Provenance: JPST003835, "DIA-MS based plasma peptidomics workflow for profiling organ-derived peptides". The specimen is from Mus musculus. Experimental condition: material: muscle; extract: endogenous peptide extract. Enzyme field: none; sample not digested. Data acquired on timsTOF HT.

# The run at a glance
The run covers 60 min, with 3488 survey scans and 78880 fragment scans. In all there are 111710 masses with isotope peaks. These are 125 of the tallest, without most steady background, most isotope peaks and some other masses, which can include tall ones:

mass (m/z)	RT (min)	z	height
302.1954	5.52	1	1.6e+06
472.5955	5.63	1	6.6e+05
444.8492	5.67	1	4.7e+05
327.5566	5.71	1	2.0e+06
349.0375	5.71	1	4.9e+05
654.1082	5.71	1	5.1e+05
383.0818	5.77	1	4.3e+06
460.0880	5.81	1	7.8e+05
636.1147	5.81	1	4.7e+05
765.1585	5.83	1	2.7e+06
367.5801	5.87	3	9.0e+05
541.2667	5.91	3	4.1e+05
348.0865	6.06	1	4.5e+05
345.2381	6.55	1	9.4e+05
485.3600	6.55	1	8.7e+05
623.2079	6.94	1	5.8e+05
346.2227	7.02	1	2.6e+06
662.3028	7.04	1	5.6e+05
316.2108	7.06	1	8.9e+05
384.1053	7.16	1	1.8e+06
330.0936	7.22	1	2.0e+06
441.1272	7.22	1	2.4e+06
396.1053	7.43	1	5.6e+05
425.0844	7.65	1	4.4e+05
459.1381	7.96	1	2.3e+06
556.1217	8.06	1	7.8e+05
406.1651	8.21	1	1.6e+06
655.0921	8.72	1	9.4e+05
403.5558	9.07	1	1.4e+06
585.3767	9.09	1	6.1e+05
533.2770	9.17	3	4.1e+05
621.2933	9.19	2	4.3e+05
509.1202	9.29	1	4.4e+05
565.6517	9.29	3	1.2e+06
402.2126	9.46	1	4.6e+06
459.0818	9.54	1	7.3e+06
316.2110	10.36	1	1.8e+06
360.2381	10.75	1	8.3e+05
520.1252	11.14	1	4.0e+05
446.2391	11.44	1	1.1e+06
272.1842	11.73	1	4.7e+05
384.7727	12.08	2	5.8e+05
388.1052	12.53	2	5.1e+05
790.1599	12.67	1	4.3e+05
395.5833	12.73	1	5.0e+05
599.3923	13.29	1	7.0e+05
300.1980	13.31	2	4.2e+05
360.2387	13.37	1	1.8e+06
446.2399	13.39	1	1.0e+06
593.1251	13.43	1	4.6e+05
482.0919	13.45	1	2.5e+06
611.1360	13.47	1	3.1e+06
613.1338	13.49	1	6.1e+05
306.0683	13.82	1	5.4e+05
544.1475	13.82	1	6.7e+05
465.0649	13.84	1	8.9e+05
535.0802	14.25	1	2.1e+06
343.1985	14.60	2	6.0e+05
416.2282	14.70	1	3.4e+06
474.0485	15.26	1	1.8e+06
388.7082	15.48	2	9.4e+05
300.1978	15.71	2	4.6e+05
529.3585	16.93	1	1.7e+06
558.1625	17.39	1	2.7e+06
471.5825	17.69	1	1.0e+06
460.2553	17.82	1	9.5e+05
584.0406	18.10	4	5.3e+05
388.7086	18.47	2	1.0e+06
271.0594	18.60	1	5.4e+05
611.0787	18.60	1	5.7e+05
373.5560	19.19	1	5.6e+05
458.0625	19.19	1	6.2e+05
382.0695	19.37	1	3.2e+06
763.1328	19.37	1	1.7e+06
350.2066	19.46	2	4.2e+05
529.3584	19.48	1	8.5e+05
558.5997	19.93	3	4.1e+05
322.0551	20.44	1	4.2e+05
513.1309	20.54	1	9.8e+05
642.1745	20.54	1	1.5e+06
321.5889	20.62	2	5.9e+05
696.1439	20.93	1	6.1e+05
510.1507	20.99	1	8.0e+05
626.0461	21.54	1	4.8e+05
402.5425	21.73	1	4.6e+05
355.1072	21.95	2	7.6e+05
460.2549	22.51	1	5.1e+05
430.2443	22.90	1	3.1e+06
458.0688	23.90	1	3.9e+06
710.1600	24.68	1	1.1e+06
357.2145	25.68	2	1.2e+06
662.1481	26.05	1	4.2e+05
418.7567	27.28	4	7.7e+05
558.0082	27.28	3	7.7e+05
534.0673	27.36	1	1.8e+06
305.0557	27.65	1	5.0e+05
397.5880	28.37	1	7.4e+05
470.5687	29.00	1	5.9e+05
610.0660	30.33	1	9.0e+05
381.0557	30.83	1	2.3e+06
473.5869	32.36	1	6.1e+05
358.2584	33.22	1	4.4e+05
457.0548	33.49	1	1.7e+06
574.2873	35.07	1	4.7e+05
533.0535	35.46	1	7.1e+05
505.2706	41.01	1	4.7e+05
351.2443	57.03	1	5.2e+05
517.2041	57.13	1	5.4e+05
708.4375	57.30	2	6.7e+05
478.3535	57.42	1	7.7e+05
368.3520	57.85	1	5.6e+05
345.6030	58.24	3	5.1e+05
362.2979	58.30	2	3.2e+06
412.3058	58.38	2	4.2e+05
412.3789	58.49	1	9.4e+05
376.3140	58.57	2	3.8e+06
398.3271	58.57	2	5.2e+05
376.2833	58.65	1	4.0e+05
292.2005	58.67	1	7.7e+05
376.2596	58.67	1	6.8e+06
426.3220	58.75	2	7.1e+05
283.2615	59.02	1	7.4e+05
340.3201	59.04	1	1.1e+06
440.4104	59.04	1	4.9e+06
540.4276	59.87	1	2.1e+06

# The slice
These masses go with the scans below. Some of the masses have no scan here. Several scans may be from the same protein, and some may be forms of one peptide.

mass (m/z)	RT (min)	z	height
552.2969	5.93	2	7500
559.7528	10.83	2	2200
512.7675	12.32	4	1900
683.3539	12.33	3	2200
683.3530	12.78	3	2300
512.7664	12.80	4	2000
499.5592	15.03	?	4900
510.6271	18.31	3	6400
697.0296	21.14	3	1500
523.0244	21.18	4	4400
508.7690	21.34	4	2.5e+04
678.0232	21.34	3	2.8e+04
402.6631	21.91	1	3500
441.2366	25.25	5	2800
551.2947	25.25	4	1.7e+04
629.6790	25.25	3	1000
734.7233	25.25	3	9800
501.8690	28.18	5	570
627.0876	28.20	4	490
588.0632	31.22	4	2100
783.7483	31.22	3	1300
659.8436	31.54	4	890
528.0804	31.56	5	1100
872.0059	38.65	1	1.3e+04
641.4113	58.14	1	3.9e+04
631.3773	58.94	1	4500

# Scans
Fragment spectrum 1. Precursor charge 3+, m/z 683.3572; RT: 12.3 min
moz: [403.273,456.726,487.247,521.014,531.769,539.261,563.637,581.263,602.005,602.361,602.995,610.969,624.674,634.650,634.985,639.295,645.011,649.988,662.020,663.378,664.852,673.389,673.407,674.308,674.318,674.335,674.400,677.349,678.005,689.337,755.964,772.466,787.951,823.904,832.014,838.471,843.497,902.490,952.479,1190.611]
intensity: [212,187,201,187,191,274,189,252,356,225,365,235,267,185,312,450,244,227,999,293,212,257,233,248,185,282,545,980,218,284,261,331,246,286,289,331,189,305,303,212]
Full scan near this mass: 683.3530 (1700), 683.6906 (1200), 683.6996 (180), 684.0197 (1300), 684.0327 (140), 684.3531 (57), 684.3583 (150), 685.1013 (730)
Hits:
1) DEETVRKAM(ox)EAVAAQGKAK (90%)
Source protein: Phosphoglycerate mutase 2 (Pgam2, O70250)
Matched peaks:
m/z 662.020: p-CH4SO+++
m/z 677.349: p-H2O+++
m/z 772.466: y(8)+
m/z 902.490: y(17)++
m/z 645.011: y(18)+++
m/z 673.407: y(7)+
m/z 602.361: y(6)+
m/z 403.273: y(4)+
m/z 1190.611: y(12)+
m/z 843.497: y(9)+
m/z 456.726: b(8)-NH3++

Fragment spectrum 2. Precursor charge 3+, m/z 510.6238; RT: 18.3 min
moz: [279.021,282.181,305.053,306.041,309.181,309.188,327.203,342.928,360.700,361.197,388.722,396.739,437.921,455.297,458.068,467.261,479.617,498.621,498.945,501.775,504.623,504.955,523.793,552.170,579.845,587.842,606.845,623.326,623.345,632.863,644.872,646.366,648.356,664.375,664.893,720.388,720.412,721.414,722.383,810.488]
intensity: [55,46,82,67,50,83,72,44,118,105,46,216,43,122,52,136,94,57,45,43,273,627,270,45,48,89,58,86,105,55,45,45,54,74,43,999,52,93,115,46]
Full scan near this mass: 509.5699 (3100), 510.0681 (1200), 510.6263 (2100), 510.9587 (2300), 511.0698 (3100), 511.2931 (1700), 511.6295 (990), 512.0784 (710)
Hits:
1) QNLKPTKPMRFLG (90%)
Source protein: Phosphoglycerate mutase 2 (Pgam2, O70250)
Matched peaks:
m/z 720.388: y(6)+
m/z 504.955: p-NH3+++
m/z 504.623: p-H2O+++
m/z 523.793: y(9)++
m/z 396.739: b(7)-H2O++
m/z 467.261: b(4)-NH3+
m/z 455.297: int KPTK
m/z 360.700: y(6)++
m/z 587.842: y(10)++
m/z 623.326: y(5)+
m/z 664.375: b(6)-H2O+
m/z 327.203: int KPT
m/z 810.488: b(7)+

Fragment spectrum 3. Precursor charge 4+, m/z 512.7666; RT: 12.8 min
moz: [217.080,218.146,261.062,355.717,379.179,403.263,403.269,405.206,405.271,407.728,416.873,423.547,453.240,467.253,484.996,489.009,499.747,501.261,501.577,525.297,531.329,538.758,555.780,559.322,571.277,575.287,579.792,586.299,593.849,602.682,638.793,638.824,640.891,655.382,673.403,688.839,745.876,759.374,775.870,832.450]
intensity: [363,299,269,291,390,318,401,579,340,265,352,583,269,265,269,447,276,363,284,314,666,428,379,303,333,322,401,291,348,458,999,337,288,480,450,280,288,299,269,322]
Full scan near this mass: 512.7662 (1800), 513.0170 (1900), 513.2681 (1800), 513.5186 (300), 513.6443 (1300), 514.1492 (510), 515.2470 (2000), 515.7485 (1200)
Hits:
1) DEETVRKAM(ox)EAVAAQGKAK (90%)
Source protein: Phosphoglycerate mutase 2 (Pgam2, O70250)
Matched peaks:
m/z 638.793: b(11)++
m/z 531.329: y(5)+
m/z 673.403: y(7)+
m/z 538.758: b(9)++
m/z 403.269: y(4)+
m/z 217.080: a(2)+
m/z 525.297: y(15)+++
m/z 218.146: y(2)+
m/z 759.374: b(14)++

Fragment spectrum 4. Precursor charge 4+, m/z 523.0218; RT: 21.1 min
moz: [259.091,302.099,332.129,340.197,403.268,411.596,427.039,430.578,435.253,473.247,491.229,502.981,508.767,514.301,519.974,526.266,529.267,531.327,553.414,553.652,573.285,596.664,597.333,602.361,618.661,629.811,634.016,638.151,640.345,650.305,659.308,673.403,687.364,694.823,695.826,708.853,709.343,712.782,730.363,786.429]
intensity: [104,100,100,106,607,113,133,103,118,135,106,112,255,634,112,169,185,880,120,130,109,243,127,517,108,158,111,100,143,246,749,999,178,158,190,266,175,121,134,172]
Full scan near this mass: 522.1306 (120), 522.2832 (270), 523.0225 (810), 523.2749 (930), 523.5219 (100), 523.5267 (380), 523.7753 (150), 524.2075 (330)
Against scan 1, this peptide measures about 41.01 Da heavier. Recurring here: scan 1's y(4)+, y(6)+ and y(7)+.
Hits:
1) GDEETVRKAMEAVAAQGKAK (90%)
Source protein: Phosphoglycerate mutase 2 (Pgam2, O70250)
Matched peaks:
m/z 673.403: y(7)+
m/z 531.327: y(5)+
m/z 659.308: b(12)++
m/z 514.301: y(5)-NH3+
m/z 403.268: y(4)+
m/z 602.361: y(6)+
m/z 708.853: b(13)++
m/z 508.767: y(19)++++
m/z 650.305: b(12)-H2O++
m/z 596.664: y(17)+++
m/z 553.652: y(16)+++
m/z 519.974: y(15)+++
m/z 259.091: int EE
m/z 302.099: b(3)+
m/z 332.129: int AME

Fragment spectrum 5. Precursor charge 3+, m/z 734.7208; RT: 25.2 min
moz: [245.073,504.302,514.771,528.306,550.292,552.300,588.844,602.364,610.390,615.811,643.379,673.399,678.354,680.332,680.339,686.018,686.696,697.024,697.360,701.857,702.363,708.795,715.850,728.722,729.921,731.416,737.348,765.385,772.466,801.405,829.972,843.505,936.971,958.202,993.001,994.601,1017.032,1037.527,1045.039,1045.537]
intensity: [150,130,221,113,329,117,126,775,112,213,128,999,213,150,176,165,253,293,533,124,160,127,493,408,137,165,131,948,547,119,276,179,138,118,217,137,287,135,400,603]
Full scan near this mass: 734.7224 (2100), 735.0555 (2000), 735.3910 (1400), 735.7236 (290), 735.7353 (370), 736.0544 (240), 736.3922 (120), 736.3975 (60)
Against scan 4, the neutral mass is about 113.08 Da heavier. Shared peaks include that scan's y(6)+ and y(7)+. Moved by the same mass, divided by the ion's charge: scan 4's b(12)++ to 715.850 (b(13)++ here), b(13)++ to 765.385 (b(14)++ here).
Hits:
1) LGDEETVRKAMEAVAAQGKAK (99%)
Source protein: Phosphoglycerate mutase 2 (Pgam2, O70250)
Matched peaks:
m/z 673.399: y(7)+
m/z 765.385: b(14)++
m/z 602.364: y(6)+
m/z 1045.537: y(20)++ 13C
m/z 772.466: y(8)+
m/z 697.360: y(20)+++ 13C
m/z 715.850: b(13)++
m/z 728.722: p-H2O+++
m/z 1045.039: y(20)++
m/z 550.292: b(10)++
m/z 697.024: y(20)+++
m/z 829.972: y(16)++
m/z 514.771: b(9)++
m/z 993.001: b(19)++
m/z 615.811: b(11)++
m/z 843.505: y(9)+
m/z 680.332: b(12)++
m/z 729.921: y(14)++
m/z 552.300: y(11)++

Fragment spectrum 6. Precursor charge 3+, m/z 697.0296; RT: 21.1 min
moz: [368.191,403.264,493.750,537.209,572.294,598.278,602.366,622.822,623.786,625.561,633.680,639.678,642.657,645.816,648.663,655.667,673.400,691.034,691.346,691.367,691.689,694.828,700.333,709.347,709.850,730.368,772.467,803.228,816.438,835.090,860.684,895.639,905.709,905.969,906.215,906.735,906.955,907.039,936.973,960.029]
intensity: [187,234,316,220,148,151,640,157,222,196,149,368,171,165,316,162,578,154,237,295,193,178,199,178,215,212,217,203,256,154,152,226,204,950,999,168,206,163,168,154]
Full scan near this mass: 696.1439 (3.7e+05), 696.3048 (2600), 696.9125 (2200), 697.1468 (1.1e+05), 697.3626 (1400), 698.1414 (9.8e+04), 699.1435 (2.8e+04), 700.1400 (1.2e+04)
Same neutral mass as scan 4, in a different charge state and at about the same time. Recurring here: scan 4's y(4)+, y(6)+ and y(7)+.
Hits:
1) GDEETVRKAMEAVAAQGKAK (90%)
Source protein: Phosphoglycerate mutase 2 (Pgam2, O70250)
Matched peaks:
m/z 602.366: y(6)+
m/z 673.400: y(7)+
m/z 639.678: y(18)+++
m/z 493.750: b(9)++
m/z 691.367: p-H2O+++ 13C
m/z 691.346: p-NH3+++
m/z 403.264: y(4)+
m/z 623.786: b(11)++
m/z 772.467: y(8)+
m/z 700.333: b(13)-NH3++
m/z 691.034: p-H2O+++

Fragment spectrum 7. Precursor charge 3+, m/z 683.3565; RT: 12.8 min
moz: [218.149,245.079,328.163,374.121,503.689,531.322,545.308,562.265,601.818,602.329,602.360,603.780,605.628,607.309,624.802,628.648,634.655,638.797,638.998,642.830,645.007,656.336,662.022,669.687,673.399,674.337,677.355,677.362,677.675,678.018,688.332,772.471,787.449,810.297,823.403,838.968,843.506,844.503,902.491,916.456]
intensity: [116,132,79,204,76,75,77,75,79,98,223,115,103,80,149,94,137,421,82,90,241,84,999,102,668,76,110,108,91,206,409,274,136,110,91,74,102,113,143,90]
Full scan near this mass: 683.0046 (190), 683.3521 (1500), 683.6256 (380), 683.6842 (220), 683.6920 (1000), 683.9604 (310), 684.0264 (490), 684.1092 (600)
The same precursor as scan 1 and at about the same time. Recurring here: scan 1's y(6)+, y(7)+, y(8)+, y(9)+, y(17)++ and y(18)+++.
Hits:
1) DEETVRKAM(ox)EAVAAQGKAK (99%)
Source protein: Phosphoglycerate mutase 2 (Pgam2, O70250)
Matched peaks:
m/z 662.022: p-CH4SO+++
m/z 673.399: y(7)+
m/z 638.797: b(11)++
m/z 688.332: b(12)++
m/z 772.471: y(8)+
m/z 645.007: y(18)+++
m/z 602.360: y(6)+
m/z 374.121: b(3)+
m/z 902.491: y(17)++
m/z 787.449: y(15)++
m/z 245.079: b(2)+
m/z 218.149: y(2)+
m/z 677.355: p-H2O+++
m/z 843.506: y(9)+
m/z 823.403: b(15)++
m/z 677.675: p-NH3+++
m/z 328.163: int AAQG
m/z 531.322: y(5)+

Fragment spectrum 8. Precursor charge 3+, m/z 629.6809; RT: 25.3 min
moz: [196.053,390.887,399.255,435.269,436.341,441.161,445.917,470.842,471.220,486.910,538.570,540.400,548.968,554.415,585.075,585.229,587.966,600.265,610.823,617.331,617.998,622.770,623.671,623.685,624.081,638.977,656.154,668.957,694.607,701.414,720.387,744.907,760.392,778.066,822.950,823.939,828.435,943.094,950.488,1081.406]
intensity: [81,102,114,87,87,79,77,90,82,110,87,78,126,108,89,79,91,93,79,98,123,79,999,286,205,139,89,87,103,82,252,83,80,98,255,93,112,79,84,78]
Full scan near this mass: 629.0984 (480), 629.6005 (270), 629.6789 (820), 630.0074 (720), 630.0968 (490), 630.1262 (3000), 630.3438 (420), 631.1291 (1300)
Hits:
1) ELDQNLKPTKPMRFLG (70%)
Source protein: Phosphoglycerate mutase 2 (Pgam2, O70250), if the peptide is right
Matched peaks:
m/z 623.671: p-H2O+++
m/z 822.950: y(14)++
m/z 720.387: y(6)+
m/z 548.968: y(14)+++
m/z 600.265: b(5)+
m/z 471.220: int LDQN
m/z 701.414: y(12)++

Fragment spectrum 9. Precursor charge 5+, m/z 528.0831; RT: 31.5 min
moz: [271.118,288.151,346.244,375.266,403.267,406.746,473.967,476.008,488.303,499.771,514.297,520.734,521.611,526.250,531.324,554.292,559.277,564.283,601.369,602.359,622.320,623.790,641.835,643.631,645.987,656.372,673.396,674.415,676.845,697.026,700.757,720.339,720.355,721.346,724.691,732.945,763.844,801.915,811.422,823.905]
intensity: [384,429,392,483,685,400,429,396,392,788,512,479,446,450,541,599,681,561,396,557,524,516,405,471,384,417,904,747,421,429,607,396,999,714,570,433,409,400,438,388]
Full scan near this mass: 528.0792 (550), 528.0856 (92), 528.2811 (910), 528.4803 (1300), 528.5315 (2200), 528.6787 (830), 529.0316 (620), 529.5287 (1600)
Compared with scan 5, this peptide measures about 434.24 Da heavier. Shared peaks include scan 5's y(6)+, y(7)+ and y(20)+++.
Hits:
1) MRFLGDEETVRKAMEAVAAQGKAK (90%)
Source protein: Phosphoglycerate mutase 2 (Pgam2, O70250)
Matched peaks:
m/z 720.355: b(6)+
m/z 673.396: y(7)+
m/z 403.267: y(4)+
m/z 602.359: y(6)+
m/z 531.324: y(5)+
m/z 514.297: y(5)-NH3+
m/z 288.151: b(2)+
m/z 697.026: y(20)+++
m/z 656.372: y(7)-NH3+
m/z 346.244: y(3)+
m/z 823.905: b(14)-H2O++
m/z 271.118: b(2)-NH3+

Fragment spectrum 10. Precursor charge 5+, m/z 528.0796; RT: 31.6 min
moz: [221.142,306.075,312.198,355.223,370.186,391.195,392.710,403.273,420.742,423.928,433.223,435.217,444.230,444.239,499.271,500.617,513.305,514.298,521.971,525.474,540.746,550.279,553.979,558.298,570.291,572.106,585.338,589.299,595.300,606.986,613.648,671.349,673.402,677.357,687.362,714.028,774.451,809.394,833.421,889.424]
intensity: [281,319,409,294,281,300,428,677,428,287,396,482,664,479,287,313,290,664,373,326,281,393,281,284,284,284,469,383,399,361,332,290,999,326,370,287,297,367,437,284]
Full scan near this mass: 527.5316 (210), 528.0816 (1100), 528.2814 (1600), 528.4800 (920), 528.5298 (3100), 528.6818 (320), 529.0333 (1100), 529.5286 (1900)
Hits:
1) MRFLGDEETVRKAMEAVAAQGKAK (60%)
Source protein: Phosphoglycerate mutase 2 (Pgam2, O70250), if the peptide is right
Matched peaks:
m/z 673.402: y(7)+
m/z 403.273: y(4)+
m/z 514.298: y(5)-NH3+
m/z 435.217: b(3)+
m/z 585.338: y(6)-NH3+

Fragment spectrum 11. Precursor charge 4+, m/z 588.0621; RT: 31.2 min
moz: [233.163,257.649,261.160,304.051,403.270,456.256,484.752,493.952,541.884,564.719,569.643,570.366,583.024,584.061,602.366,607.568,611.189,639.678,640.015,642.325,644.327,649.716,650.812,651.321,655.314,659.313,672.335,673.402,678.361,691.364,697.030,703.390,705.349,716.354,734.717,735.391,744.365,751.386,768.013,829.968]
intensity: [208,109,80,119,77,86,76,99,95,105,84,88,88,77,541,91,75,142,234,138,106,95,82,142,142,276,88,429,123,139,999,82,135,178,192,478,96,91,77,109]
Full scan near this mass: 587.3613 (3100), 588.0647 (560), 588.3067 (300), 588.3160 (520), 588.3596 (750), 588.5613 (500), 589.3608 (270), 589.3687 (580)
Relative to scan 5, this peptide measures about 147.08 Da heavier. Shared peaks include scan 5's y(6)+, y(7)+, y(16)++ and y(20)+++.
Hits:
1) FLGDEETVRKAMEAVAAQGKAK (90%)
Source protein: Phosphoglycerate mutase 2 (Pgam2, O70250)
Matched peaks:
m/z 697.030: y(20)+++
m/z 602.366: y(6)+
m/z 673.402: y(7)+
m/z 640.015: y(18)+++ 13C
m/z 233.163: a(2)+
m/z 734.717: y(21)+++
m/z 639.678: y(18)+++
m/z 257.649: y(5)-NH3++
m/z 829.968: y(16)++
m/z 261.160: b(2)+
m/z 403.270: y(4)+

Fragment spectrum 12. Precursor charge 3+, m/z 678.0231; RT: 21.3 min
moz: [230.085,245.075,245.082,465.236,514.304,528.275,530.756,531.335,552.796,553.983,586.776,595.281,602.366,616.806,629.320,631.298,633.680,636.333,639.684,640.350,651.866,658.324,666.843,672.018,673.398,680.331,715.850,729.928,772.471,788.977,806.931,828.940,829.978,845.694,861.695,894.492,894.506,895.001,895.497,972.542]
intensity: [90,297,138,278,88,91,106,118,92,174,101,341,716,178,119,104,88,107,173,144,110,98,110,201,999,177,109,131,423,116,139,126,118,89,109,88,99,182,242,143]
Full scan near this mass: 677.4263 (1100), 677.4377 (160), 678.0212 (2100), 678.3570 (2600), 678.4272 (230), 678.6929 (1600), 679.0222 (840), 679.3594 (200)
Relative to scan 3, this peptide measures about 15.99 Da lighter. Shared peaks include that scan's y(5)+ and y(7)+. Moved by the same mass, divided by the ion's charge: scan 3's b(9)++ to 530.756.
Hits:
1) DEETVRKAMEAVAAQGKAK (99%)
Source protein: Phosphoglycerate mutase 2 (Pgam2, O70250)
Matched peaks:
m/z 673.398: y(7)+
m/z 602.366: y(6)+
m/z 772.471: y(8)+
m/z 595.281: b(10)++
m/z 245.075: b(2)+
m/z 465.236: b(8)++
m/z 895.497: y(17)++ 13C2
m/z 672.018: p-H2O+++
m/z 895.001: y(17)++ 13C
m/z 680.331: b(12)++
m/z 972.542: y(10)+
m/z 729.928: y(14)++
m/z 531.335: y(5)+
m/z 829.978: y(16)++
m/z 651.866: y(13)++
m/z 715.850: b(13)++
m/z 530.756: b(9)++
m/z 586.776: b(10)-NH3++
m/z 514.304: y(5)-NH3+
m/z 894.492: y(17)++

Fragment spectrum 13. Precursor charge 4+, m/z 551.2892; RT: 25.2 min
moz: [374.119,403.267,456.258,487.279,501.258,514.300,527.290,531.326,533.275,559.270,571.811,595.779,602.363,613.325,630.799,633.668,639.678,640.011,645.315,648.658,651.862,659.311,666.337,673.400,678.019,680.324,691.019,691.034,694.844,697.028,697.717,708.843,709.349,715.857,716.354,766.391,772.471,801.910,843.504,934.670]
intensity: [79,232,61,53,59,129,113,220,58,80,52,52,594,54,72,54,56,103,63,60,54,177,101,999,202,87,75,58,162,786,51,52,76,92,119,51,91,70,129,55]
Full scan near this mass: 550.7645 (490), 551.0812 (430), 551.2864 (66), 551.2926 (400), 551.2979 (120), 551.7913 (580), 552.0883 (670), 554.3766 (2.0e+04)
Same neutral mass as scan 5, in a different charge state and at about the same time. Shared peaks include scan 5's b(12)++, b(13)++, y(6)+, y(7)+, y(8)+, y(9)+ and y(20)+++.
Hits:
1) LGDEETVRKAMEAVAAQGKAK (90%)
Source protein: Phosphoglycerate mutase 2 (Pgam2, O70250)
Matched peaks:
m/z 673.400: y(7)+
m/z 697.028: y(20)+++
m/z 602.363: y(6)+
m/z 403.267: y(4)+
m/z 531.326: y(5)+
m/z 678.019: y(19)+++
m/z 843.504: y(9)+
m/z 514.300: y(5)-NH3+
m/z 716.354: b(13)++ 13C
m/z 640.011: y(18)+++ 13C
m/z 715.857: b(13)++
m/z 772.471: y(8)+
m/z 680.324: b(12)++
m/z 374.119: int DEE
m/z 639.678: y(18)+++
m/z 651.862: y(13)++
m/z 487.279: int RKAM

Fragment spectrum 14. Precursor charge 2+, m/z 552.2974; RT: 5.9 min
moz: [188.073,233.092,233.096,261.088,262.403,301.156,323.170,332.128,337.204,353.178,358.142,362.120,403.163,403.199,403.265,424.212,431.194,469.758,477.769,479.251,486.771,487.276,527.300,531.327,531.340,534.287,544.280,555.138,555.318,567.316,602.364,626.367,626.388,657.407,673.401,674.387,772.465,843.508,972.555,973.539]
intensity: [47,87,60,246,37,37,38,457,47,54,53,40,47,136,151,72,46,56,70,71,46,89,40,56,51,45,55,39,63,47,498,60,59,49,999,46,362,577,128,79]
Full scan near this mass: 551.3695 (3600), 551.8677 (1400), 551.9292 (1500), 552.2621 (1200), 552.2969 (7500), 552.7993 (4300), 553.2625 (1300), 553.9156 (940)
Compared with scan 12, the neutral mass is about 928.47 Da lighter. The peaks in common include that scan's y(5)+, y(6)+, y(7)+, y(8)+ and y(10)+.
Hits:
1) MEAVAAQGKAK (99%)
Source protein: Phosphoglycerate mutase 2 (Pgam2, O70250)
Matched peaks:
m/z 673.401: y(7)+
m/z 843.508: y(9)+
m/z 602.364: y(6)+
m/z 332.128: b(3)+
m/z 772.465: y(8)+
m/z 261.088: b(2)+
m/z 403.265: y(4)+
m/z 972.555: y(10)+
m/z 479.251: b(10)++
m/z 477.769: y(10)-H2O++
m/z 233.096: a(2)+
m/z 531.327: y(5)+
m/z 337.204: y(7)++
m/z 486.771: y(10)++
m/z 431.194: b(4)+

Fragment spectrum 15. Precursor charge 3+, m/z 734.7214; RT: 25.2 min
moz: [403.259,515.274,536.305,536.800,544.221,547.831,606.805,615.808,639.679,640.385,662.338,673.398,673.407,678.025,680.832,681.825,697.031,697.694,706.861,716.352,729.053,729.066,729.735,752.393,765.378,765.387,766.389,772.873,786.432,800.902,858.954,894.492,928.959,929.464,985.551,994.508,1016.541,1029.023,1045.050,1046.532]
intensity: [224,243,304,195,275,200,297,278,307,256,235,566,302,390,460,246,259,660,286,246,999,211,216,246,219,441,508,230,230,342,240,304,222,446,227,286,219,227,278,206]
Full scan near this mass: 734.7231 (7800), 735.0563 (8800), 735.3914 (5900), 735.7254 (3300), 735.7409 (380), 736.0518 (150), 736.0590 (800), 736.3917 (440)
The same precursor as scan 5 and at about the same time. The peaks in common include that scan's b(11)++, b(14)++, y(7)+, y(20)++ and y(20)+++.
Hits:
1) LGDEETVRKAMEAVAAQGKAK (90%)
Source protein: Phosphoglycerate mutase 2 (Pgam2, O70250)
Matched peaks:
m/z 729.053: p-NH3+++
m/z 673.398: y(7)+
m/z 929.464: b(18)++ 13C
m/z 765.387: b(14)++
m/z 678.025: y(19)+++
m/z 800.902: b(15)++
m/z 639.679: y(18)+++
m/z 894.492: y(17)++
m/z 606.805: b(11)-H2O++
m/z 615.808: b(11)++
m/z 1045.050: y(20)++
m/z 544.221: b(5)+
m/z 697.031: y(20)+++
m/z 403.259: y(4)+
m/z 928.959: b(18)++
m/z 1016.541: y(19)++

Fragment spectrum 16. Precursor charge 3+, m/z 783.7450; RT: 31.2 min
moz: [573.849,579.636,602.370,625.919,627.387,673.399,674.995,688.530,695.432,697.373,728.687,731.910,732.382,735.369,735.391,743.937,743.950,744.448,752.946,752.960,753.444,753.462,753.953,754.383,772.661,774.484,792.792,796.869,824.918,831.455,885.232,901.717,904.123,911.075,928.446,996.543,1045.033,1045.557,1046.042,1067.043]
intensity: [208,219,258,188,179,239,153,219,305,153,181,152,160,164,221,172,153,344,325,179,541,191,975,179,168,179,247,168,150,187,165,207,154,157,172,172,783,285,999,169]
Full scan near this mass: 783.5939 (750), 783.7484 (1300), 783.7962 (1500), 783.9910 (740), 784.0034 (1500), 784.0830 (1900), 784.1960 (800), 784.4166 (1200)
Relative to scan 5, this peptide measures about 147.07 Da heavier. Shared peaks include scan 5's y(6)+, y(7)+ and y(20)++.
Hits:
1) FLGDEETVRKAMEAVAAQGKAK (60%)
Source protein: Phosphoglycerate mutase 2 (Pgam2, O70250), if the peptide is right
Matched peaks:
m/z 1045.033: y(20)++
m/z 602.370: y(6)+
m/z 673.399: y(7)+

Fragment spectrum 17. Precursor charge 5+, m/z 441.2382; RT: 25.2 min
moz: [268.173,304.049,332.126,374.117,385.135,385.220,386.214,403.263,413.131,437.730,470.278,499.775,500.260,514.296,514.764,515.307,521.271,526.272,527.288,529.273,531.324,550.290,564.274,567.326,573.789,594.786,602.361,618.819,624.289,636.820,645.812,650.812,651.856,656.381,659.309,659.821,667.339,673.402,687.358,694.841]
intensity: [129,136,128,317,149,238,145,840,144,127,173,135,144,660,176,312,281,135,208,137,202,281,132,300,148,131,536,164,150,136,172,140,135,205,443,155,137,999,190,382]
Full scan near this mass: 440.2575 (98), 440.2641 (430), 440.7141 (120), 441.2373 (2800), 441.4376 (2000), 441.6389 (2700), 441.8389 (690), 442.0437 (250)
The same neutral mass as scan 5, in a different charge state and at about the same time. Shared peaks include scan 5's b(9)++, b(10)++, y(6)+ and y(7)+.
Hits:
1) LGDEETVRKAMEAVAAQGKAK (90%)
Source protein: Phosphoglycerate mutase 2 (Pgam2, O70250)
Matched peaks:
m/z 673.402: y(7)+
m/z 403.263: y(4)+
m/z 514.296: y(5)-NH3+
m/z 602.361: y(6)+
m/z 374.117: int DEE
m/z 550.290: b(10)++
m/z 385.220: int AQGK
m/z 656.381: y(7)-NH3+
m/z 531.324: y(5)+
m/z 514.764: b(9)++
m/z 651.856: y(13)++
m/z 332.126: int AME

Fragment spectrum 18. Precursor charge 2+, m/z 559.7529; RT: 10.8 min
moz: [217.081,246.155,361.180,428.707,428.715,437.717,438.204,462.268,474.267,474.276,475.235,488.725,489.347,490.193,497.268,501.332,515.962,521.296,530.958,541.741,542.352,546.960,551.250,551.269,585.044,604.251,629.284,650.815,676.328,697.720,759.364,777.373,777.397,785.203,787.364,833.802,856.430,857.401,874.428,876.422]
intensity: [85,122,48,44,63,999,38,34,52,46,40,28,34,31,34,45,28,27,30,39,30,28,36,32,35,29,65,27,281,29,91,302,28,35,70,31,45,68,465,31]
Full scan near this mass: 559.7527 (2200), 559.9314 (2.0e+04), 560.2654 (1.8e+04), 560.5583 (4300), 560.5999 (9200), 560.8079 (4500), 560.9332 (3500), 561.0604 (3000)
Hits:
1) DEPTDSLDAR (98%)
Source protein: Fibrinogen beta chain (Fgb, Q8K0E8)
Matched peaks:
m/z 437.717: y(8)++
m/z 874.428: y(8)+
m/z 777.373: y(7)+
m/z 676.328: y(6)+
m/z 246.155: y(2)+
m/z 759.364: y(7)-H2O+
m/z 217.081: a(2)+
m/z 857.401: y(8)-NH3+
m/z 428.715: y(8)-H2O++
m/z 474.267: y(4)+
m/z 361.180: y(3)+

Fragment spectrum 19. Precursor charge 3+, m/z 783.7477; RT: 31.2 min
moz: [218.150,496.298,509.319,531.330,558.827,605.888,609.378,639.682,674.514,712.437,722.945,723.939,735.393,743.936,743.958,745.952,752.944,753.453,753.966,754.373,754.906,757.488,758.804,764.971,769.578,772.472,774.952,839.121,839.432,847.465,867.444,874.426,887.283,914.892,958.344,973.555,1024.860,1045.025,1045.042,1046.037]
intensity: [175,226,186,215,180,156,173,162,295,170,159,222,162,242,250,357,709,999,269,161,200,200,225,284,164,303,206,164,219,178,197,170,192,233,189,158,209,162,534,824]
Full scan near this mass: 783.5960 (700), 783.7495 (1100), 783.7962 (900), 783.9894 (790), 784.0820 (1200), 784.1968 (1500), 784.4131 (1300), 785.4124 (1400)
Against scan 7, this peptide measures about 301.17 Da heavier. Recurring here: scan 7's y(2)+, y(5)+ and y(8)+.
Hits:
1) FLGDEETVRKAMEAVAAQGKAK (60%)
Source protein: Phosphoglycerate mutase 2 (Pgam2, O70250), if the peptide is right
Matched peaks:
m/z 1045.042: y(20)++
m/z 772.472: y(8)+
m/z 531.330: y(5)+
m/z 218.150: y(2)+

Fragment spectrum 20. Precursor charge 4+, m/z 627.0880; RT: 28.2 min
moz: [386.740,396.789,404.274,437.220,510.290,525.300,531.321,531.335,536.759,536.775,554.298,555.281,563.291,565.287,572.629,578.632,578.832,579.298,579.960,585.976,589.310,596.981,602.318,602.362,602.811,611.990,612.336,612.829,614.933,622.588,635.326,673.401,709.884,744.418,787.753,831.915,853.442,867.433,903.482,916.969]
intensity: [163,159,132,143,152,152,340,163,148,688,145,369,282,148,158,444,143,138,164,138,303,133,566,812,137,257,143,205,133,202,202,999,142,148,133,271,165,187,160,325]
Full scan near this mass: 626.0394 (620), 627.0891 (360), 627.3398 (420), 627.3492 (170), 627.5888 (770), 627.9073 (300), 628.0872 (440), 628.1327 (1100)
Relative to scan 9, the neutral mass is about 131.06 Da lighter. Shared peaks include scan 9's y(5)+, y(6)+ and y(7)+. Moved by the same mass: scan 9's b(6)+ to 589.310 (b(5)+ here).
Hits:
1) RFLGDEETVRKAMEAVAAQGKAK (90%)
Source protein: Phosphoglycerate mutase 2 (Pgam2, O70250)
Matched peaks:
m/z 673.401: y(7)+
m/z 602.362: y(6)+
m/z 602.318: b(10)++
m/z 578.632: b(15)+++
m/z 531.321: y(5)+
m/z 916.969: b(16)++
m/z 589.310: b(5)+
m/z 831.915: b(14)++
m/z 622.588: p-H2O++++
m/z 635.326: b(17)+++
m/z 867.433: b(15)++
m/z 386.740: y(8)++
m/z 579.298: y(12)-NH3++

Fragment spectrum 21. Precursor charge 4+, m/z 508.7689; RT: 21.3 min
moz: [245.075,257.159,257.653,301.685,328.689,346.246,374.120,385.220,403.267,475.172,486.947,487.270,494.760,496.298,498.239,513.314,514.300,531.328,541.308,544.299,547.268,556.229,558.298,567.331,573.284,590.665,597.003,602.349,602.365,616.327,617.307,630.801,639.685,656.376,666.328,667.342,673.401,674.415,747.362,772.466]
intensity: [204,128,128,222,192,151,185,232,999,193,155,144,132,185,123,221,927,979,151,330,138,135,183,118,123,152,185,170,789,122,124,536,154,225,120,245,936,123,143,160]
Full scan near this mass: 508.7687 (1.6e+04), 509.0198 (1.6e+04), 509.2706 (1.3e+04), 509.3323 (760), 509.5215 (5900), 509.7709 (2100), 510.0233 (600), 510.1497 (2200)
Same neutral mass as scan 12, at another charge and at about the same time. The peaks in common include scan 12's b(2)+, y(5)+, y(6)+, y(7)+ and y(8)+.
Hits:
1) DEETVRKAMEAVAAQGKAK (99%)
Source protein: Phosphoglycerate mutase 2 (Pgam2, O70250)
Matched peaks:
m/z 403.267: y(4)+
m/z 531.328: y(5)+
m/z 673.401: y(7)+
m/z 514.300: y(5)-NH3+
m/z 602.365: y(6)+
m/z 630.801: b(11)++
m/z 385.220: int AQGK
m/z 656.376: y(7)-NH3+
m/z 301.685: y(6)++
m/z 245.075: b(2)+
m/z 475.172: b(4)+
m/z 328.689: y(7)-NH3++
m/z 374.120: b(3)+
m/z 772.466: y(8)+
m/z 486.947: y(14)+++
m/z 639.685: y(18)+++
m/z 346.246: y(3)+
m/z 556.229: b(5)-H2O+
m/z 257.159: int GKA
m/z 257.653: y(5)-NH3++

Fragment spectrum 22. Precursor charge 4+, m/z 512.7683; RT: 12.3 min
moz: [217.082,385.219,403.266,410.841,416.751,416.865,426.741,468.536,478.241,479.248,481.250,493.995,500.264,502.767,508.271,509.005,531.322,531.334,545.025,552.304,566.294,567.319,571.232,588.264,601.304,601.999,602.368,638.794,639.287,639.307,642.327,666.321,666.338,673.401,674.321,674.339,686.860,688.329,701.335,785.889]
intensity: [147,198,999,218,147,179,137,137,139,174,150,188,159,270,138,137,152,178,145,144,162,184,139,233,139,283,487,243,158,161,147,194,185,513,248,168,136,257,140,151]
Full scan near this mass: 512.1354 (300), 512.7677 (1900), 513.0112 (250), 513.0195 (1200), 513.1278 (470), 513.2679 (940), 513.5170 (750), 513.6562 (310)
The same neutral mass as scan 7, in a different charge state and at about the same time. Recurring here: scan 7's b(11)++, b(12)++, y(5)+, y(6)+ and y(7)+.
Hits:
1) DEETVRKAM(ox)EAVAAQGKAK (90%)
Source protein: Phosphoglycerate mutase 2 (Pgam2, O70250)
Matched peaks:
m/z 403.266: y(4)+
m/z 673.401: y(7)+
m/z 602.368: y(6)+
m/z 601.999: y(17)+++
m/z 688.329: b(12)++
m/z 638.794: b(11)++
m/z 385.219: int AQGK
m/z 531.322: y(5)+
m/z 217.082: a(2)+
m/z 508.271: p-H2O++++

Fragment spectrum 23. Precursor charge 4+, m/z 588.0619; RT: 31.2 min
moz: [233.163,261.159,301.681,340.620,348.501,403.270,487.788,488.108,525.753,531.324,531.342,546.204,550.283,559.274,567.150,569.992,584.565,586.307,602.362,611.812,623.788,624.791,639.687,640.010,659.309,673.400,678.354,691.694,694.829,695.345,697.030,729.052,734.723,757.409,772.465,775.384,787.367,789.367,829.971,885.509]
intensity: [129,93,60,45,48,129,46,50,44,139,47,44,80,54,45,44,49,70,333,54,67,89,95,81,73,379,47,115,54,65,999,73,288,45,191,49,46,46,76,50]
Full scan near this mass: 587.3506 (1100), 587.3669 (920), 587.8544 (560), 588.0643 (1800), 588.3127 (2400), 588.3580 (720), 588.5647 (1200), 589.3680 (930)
Same precursor as scan 11 and at about the same time. The peaks in common include that scan's b(2)+, y(4)+, y(6)+, y(7)+, y(16)++, y(18)+++, y(20)+++ and y(21)+++.
Hits:
1) FLGDEETVRKAMEAVAAQGKAK (90%)
Source protein: Phosphoglycerate mutase 2 (Pgam2, O70250)
Matched peaks:
m/z 697.030: y(20)+++
m/z 673.400: y(7)+
m/z 602.362: y(6)+
m/z 734.723: y(21)+++
m/z 772.465: y(8)+
m/z 531.324: y(5)+
m/z 233.163: a(2)+
m/z 403.270: y(4)+
m/z 639.687: y(18)+++
m/z 261.159: b(2)+
m/z 829.971: y(16)++
m/z 301.681: y(6)++

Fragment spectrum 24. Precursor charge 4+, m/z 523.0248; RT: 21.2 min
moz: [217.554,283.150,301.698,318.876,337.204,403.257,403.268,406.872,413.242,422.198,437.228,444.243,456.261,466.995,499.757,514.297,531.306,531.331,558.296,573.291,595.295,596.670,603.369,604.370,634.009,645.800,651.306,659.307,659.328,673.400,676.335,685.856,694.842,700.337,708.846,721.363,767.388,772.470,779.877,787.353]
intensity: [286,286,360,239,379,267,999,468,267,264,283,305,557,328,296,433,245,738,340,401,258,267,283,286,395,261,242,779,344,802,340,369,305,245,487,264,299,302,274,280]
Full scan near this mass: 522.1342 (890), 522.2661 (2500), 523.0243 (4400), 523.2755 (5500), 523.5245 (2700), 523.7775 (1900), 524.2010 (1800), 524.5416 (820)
Same neutral mass as scan 6, in a different charge state and at about the same time. The peaks in common include that scan's y(4)+, y(7)+ and y(8)+.
Hits:
1) GDEETVRKAMEAVAAQGKAK (90%)
Source protein: Phosphoglycerate mutase 2 (Pgam2, O70250)
Matched peaks:
m/z 403.268: y(4)+
m/z 673.400: y(7)+
m/z 659.307: b(12)++
m/z 531.331: y(5)+
m/z 708.846: b(13)++
m/z 514.297: y(5)-NH3+
m/z 337.204: y(7)++
m/z 772.470: y(8)+
m/z 787.353: b(7)+
m/z 779.877: b(15)++
m/z 596.670: y(17)+++
m/z 700.337: b(13)-NH3++

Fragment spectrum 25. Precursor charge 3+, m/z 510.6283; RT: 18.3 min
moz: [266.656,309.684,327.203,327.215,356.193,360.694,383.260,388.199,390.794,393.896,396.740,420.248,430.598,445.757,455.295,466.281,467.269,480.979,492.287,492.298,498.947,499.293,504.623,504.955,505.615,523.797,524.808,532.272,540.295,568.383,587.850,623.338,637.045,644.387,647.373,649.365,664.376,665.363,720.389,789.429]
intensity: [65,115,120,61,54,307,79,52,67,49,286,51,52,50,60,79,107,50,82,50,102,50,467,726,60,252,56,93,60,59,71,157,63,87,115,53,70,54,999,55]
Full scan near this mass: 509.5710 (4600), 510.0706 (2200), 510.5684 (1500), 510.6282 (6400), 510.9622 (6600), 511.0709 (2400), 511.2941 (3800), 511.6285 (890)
The same precursor as scan 2 and at about the same time. Recurring here: scan 2's y(5)+, y(6)+, y(6)++, y(9)++ and y(10)++.
Hits:
1) QNLKPTKPMRFLG (99%)
Source protein: Phosphoglycerate mutase 2 (Pgam2, O70250)
Matched peaks:
m/z 720.389: y(6)+
m/z 504.955: p-NH3+++
m/z 504.623: p-H2O+++
m/z 360.694: y(6)++
m/z 396.740: b(7)-H2O++
m/z 523.797: y(9)++
m/z 623.338: y(5)+
m/z 327.203: int KPT
m/z 467.269: b(4)-NH3+
m/z 532.272: int PMRF
m/z 644.387: y(11)++
m/z 466.281: b(4)-H2O+
m/z 587.850: y(10)++
m/z 664.376: b(6)-H2O+
m/z 356.193: b(3)+
m/z 665.363: b(6)-NH3+
m/z 445.757: b(8)-NH3++
m/z 492.298: y(4)+

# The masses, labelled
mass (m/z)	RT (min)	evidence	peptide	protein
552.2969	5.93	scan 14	MEAVAAQGKAK	Pgam2
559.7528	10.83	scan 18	DEPTDSLDAR	Fgb
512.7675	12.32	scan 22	DEETVRKAM(ox)EAVAAQGKAK	Pgam2
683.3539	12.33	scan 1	DEETVRKAM(ox)EAVAAQGKAK	Pgam2
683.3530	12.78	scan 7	DEETVRKAM(ox)EAVAAQGKAK	Pgam2
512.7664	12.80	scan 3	DEETVRKAM(ox)EAVAAQGKAK	Pgam2
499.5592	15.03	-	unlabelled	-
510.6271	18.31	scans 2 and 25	QNLKPTKPMRFLG	Pgam2
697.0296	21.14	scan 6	GDEETVRKAMEAVAAQGKAK	Pgam2
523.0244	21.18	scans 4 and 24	GDEETVRKAMEAVAAQGKAK	Pgam2
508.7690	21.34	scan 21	DEETVRKAMEAVAAQGKAK	Pgam2
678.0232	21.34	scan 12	DEETVRKAMEAVAAQGKAK	Pgam2
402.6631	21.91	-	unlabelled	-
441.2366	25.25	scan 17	LGDEETVRKAMEAVAAQGKAK	Pgam2
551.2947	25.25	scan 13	LGDEETVRKAMEAVAAQGKAK	Pgam2
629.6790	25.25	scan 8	ELDQNLKPTKPMRFLG (uncertain)	Pgam2, if the peptide is right
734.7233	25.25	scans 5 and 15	LGDEETVRKAMEAVAAQGKAK	Pgam2
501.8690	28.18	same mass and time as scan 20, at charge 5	RFLGDEETVRKAMEAVAAQGKAK	Pgam2
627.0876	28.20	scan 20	RFLGDEETVRKAMEAVAAQGKAK	Pgam2
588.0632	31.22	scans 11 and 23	FLGDEETVRKAMEAVAAQGKAK	Pgam2
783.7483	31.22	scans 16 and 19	FLGDEETVRKAMEAVAAQGKAK (uncertain)	Pgam2, if the peptide is right
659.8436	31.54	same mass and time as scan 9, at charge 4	MRFLGDEETVRKAMEAVAAQGKAK	Pgam2
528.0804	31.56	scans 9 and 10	MRFLGDEETVRKAMEAVAAQGKAK	Pgam2
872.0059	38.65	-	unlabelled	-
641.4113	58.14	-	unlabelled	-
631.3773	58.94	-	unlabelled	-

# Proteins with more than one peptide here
- Scans 1, 2, 3, 4, 5, 6, 7, 9, 11, 12, 13, 14, 15, 17, 20, 21, 22, 23, 24 and 25: 8 peptides of Phosphoglycerate mutase 2 (Pgam2, O70250). These scans cover residues 222-253 of its 253 residues. Scans 8, 10, 16 and 19 may belong here too.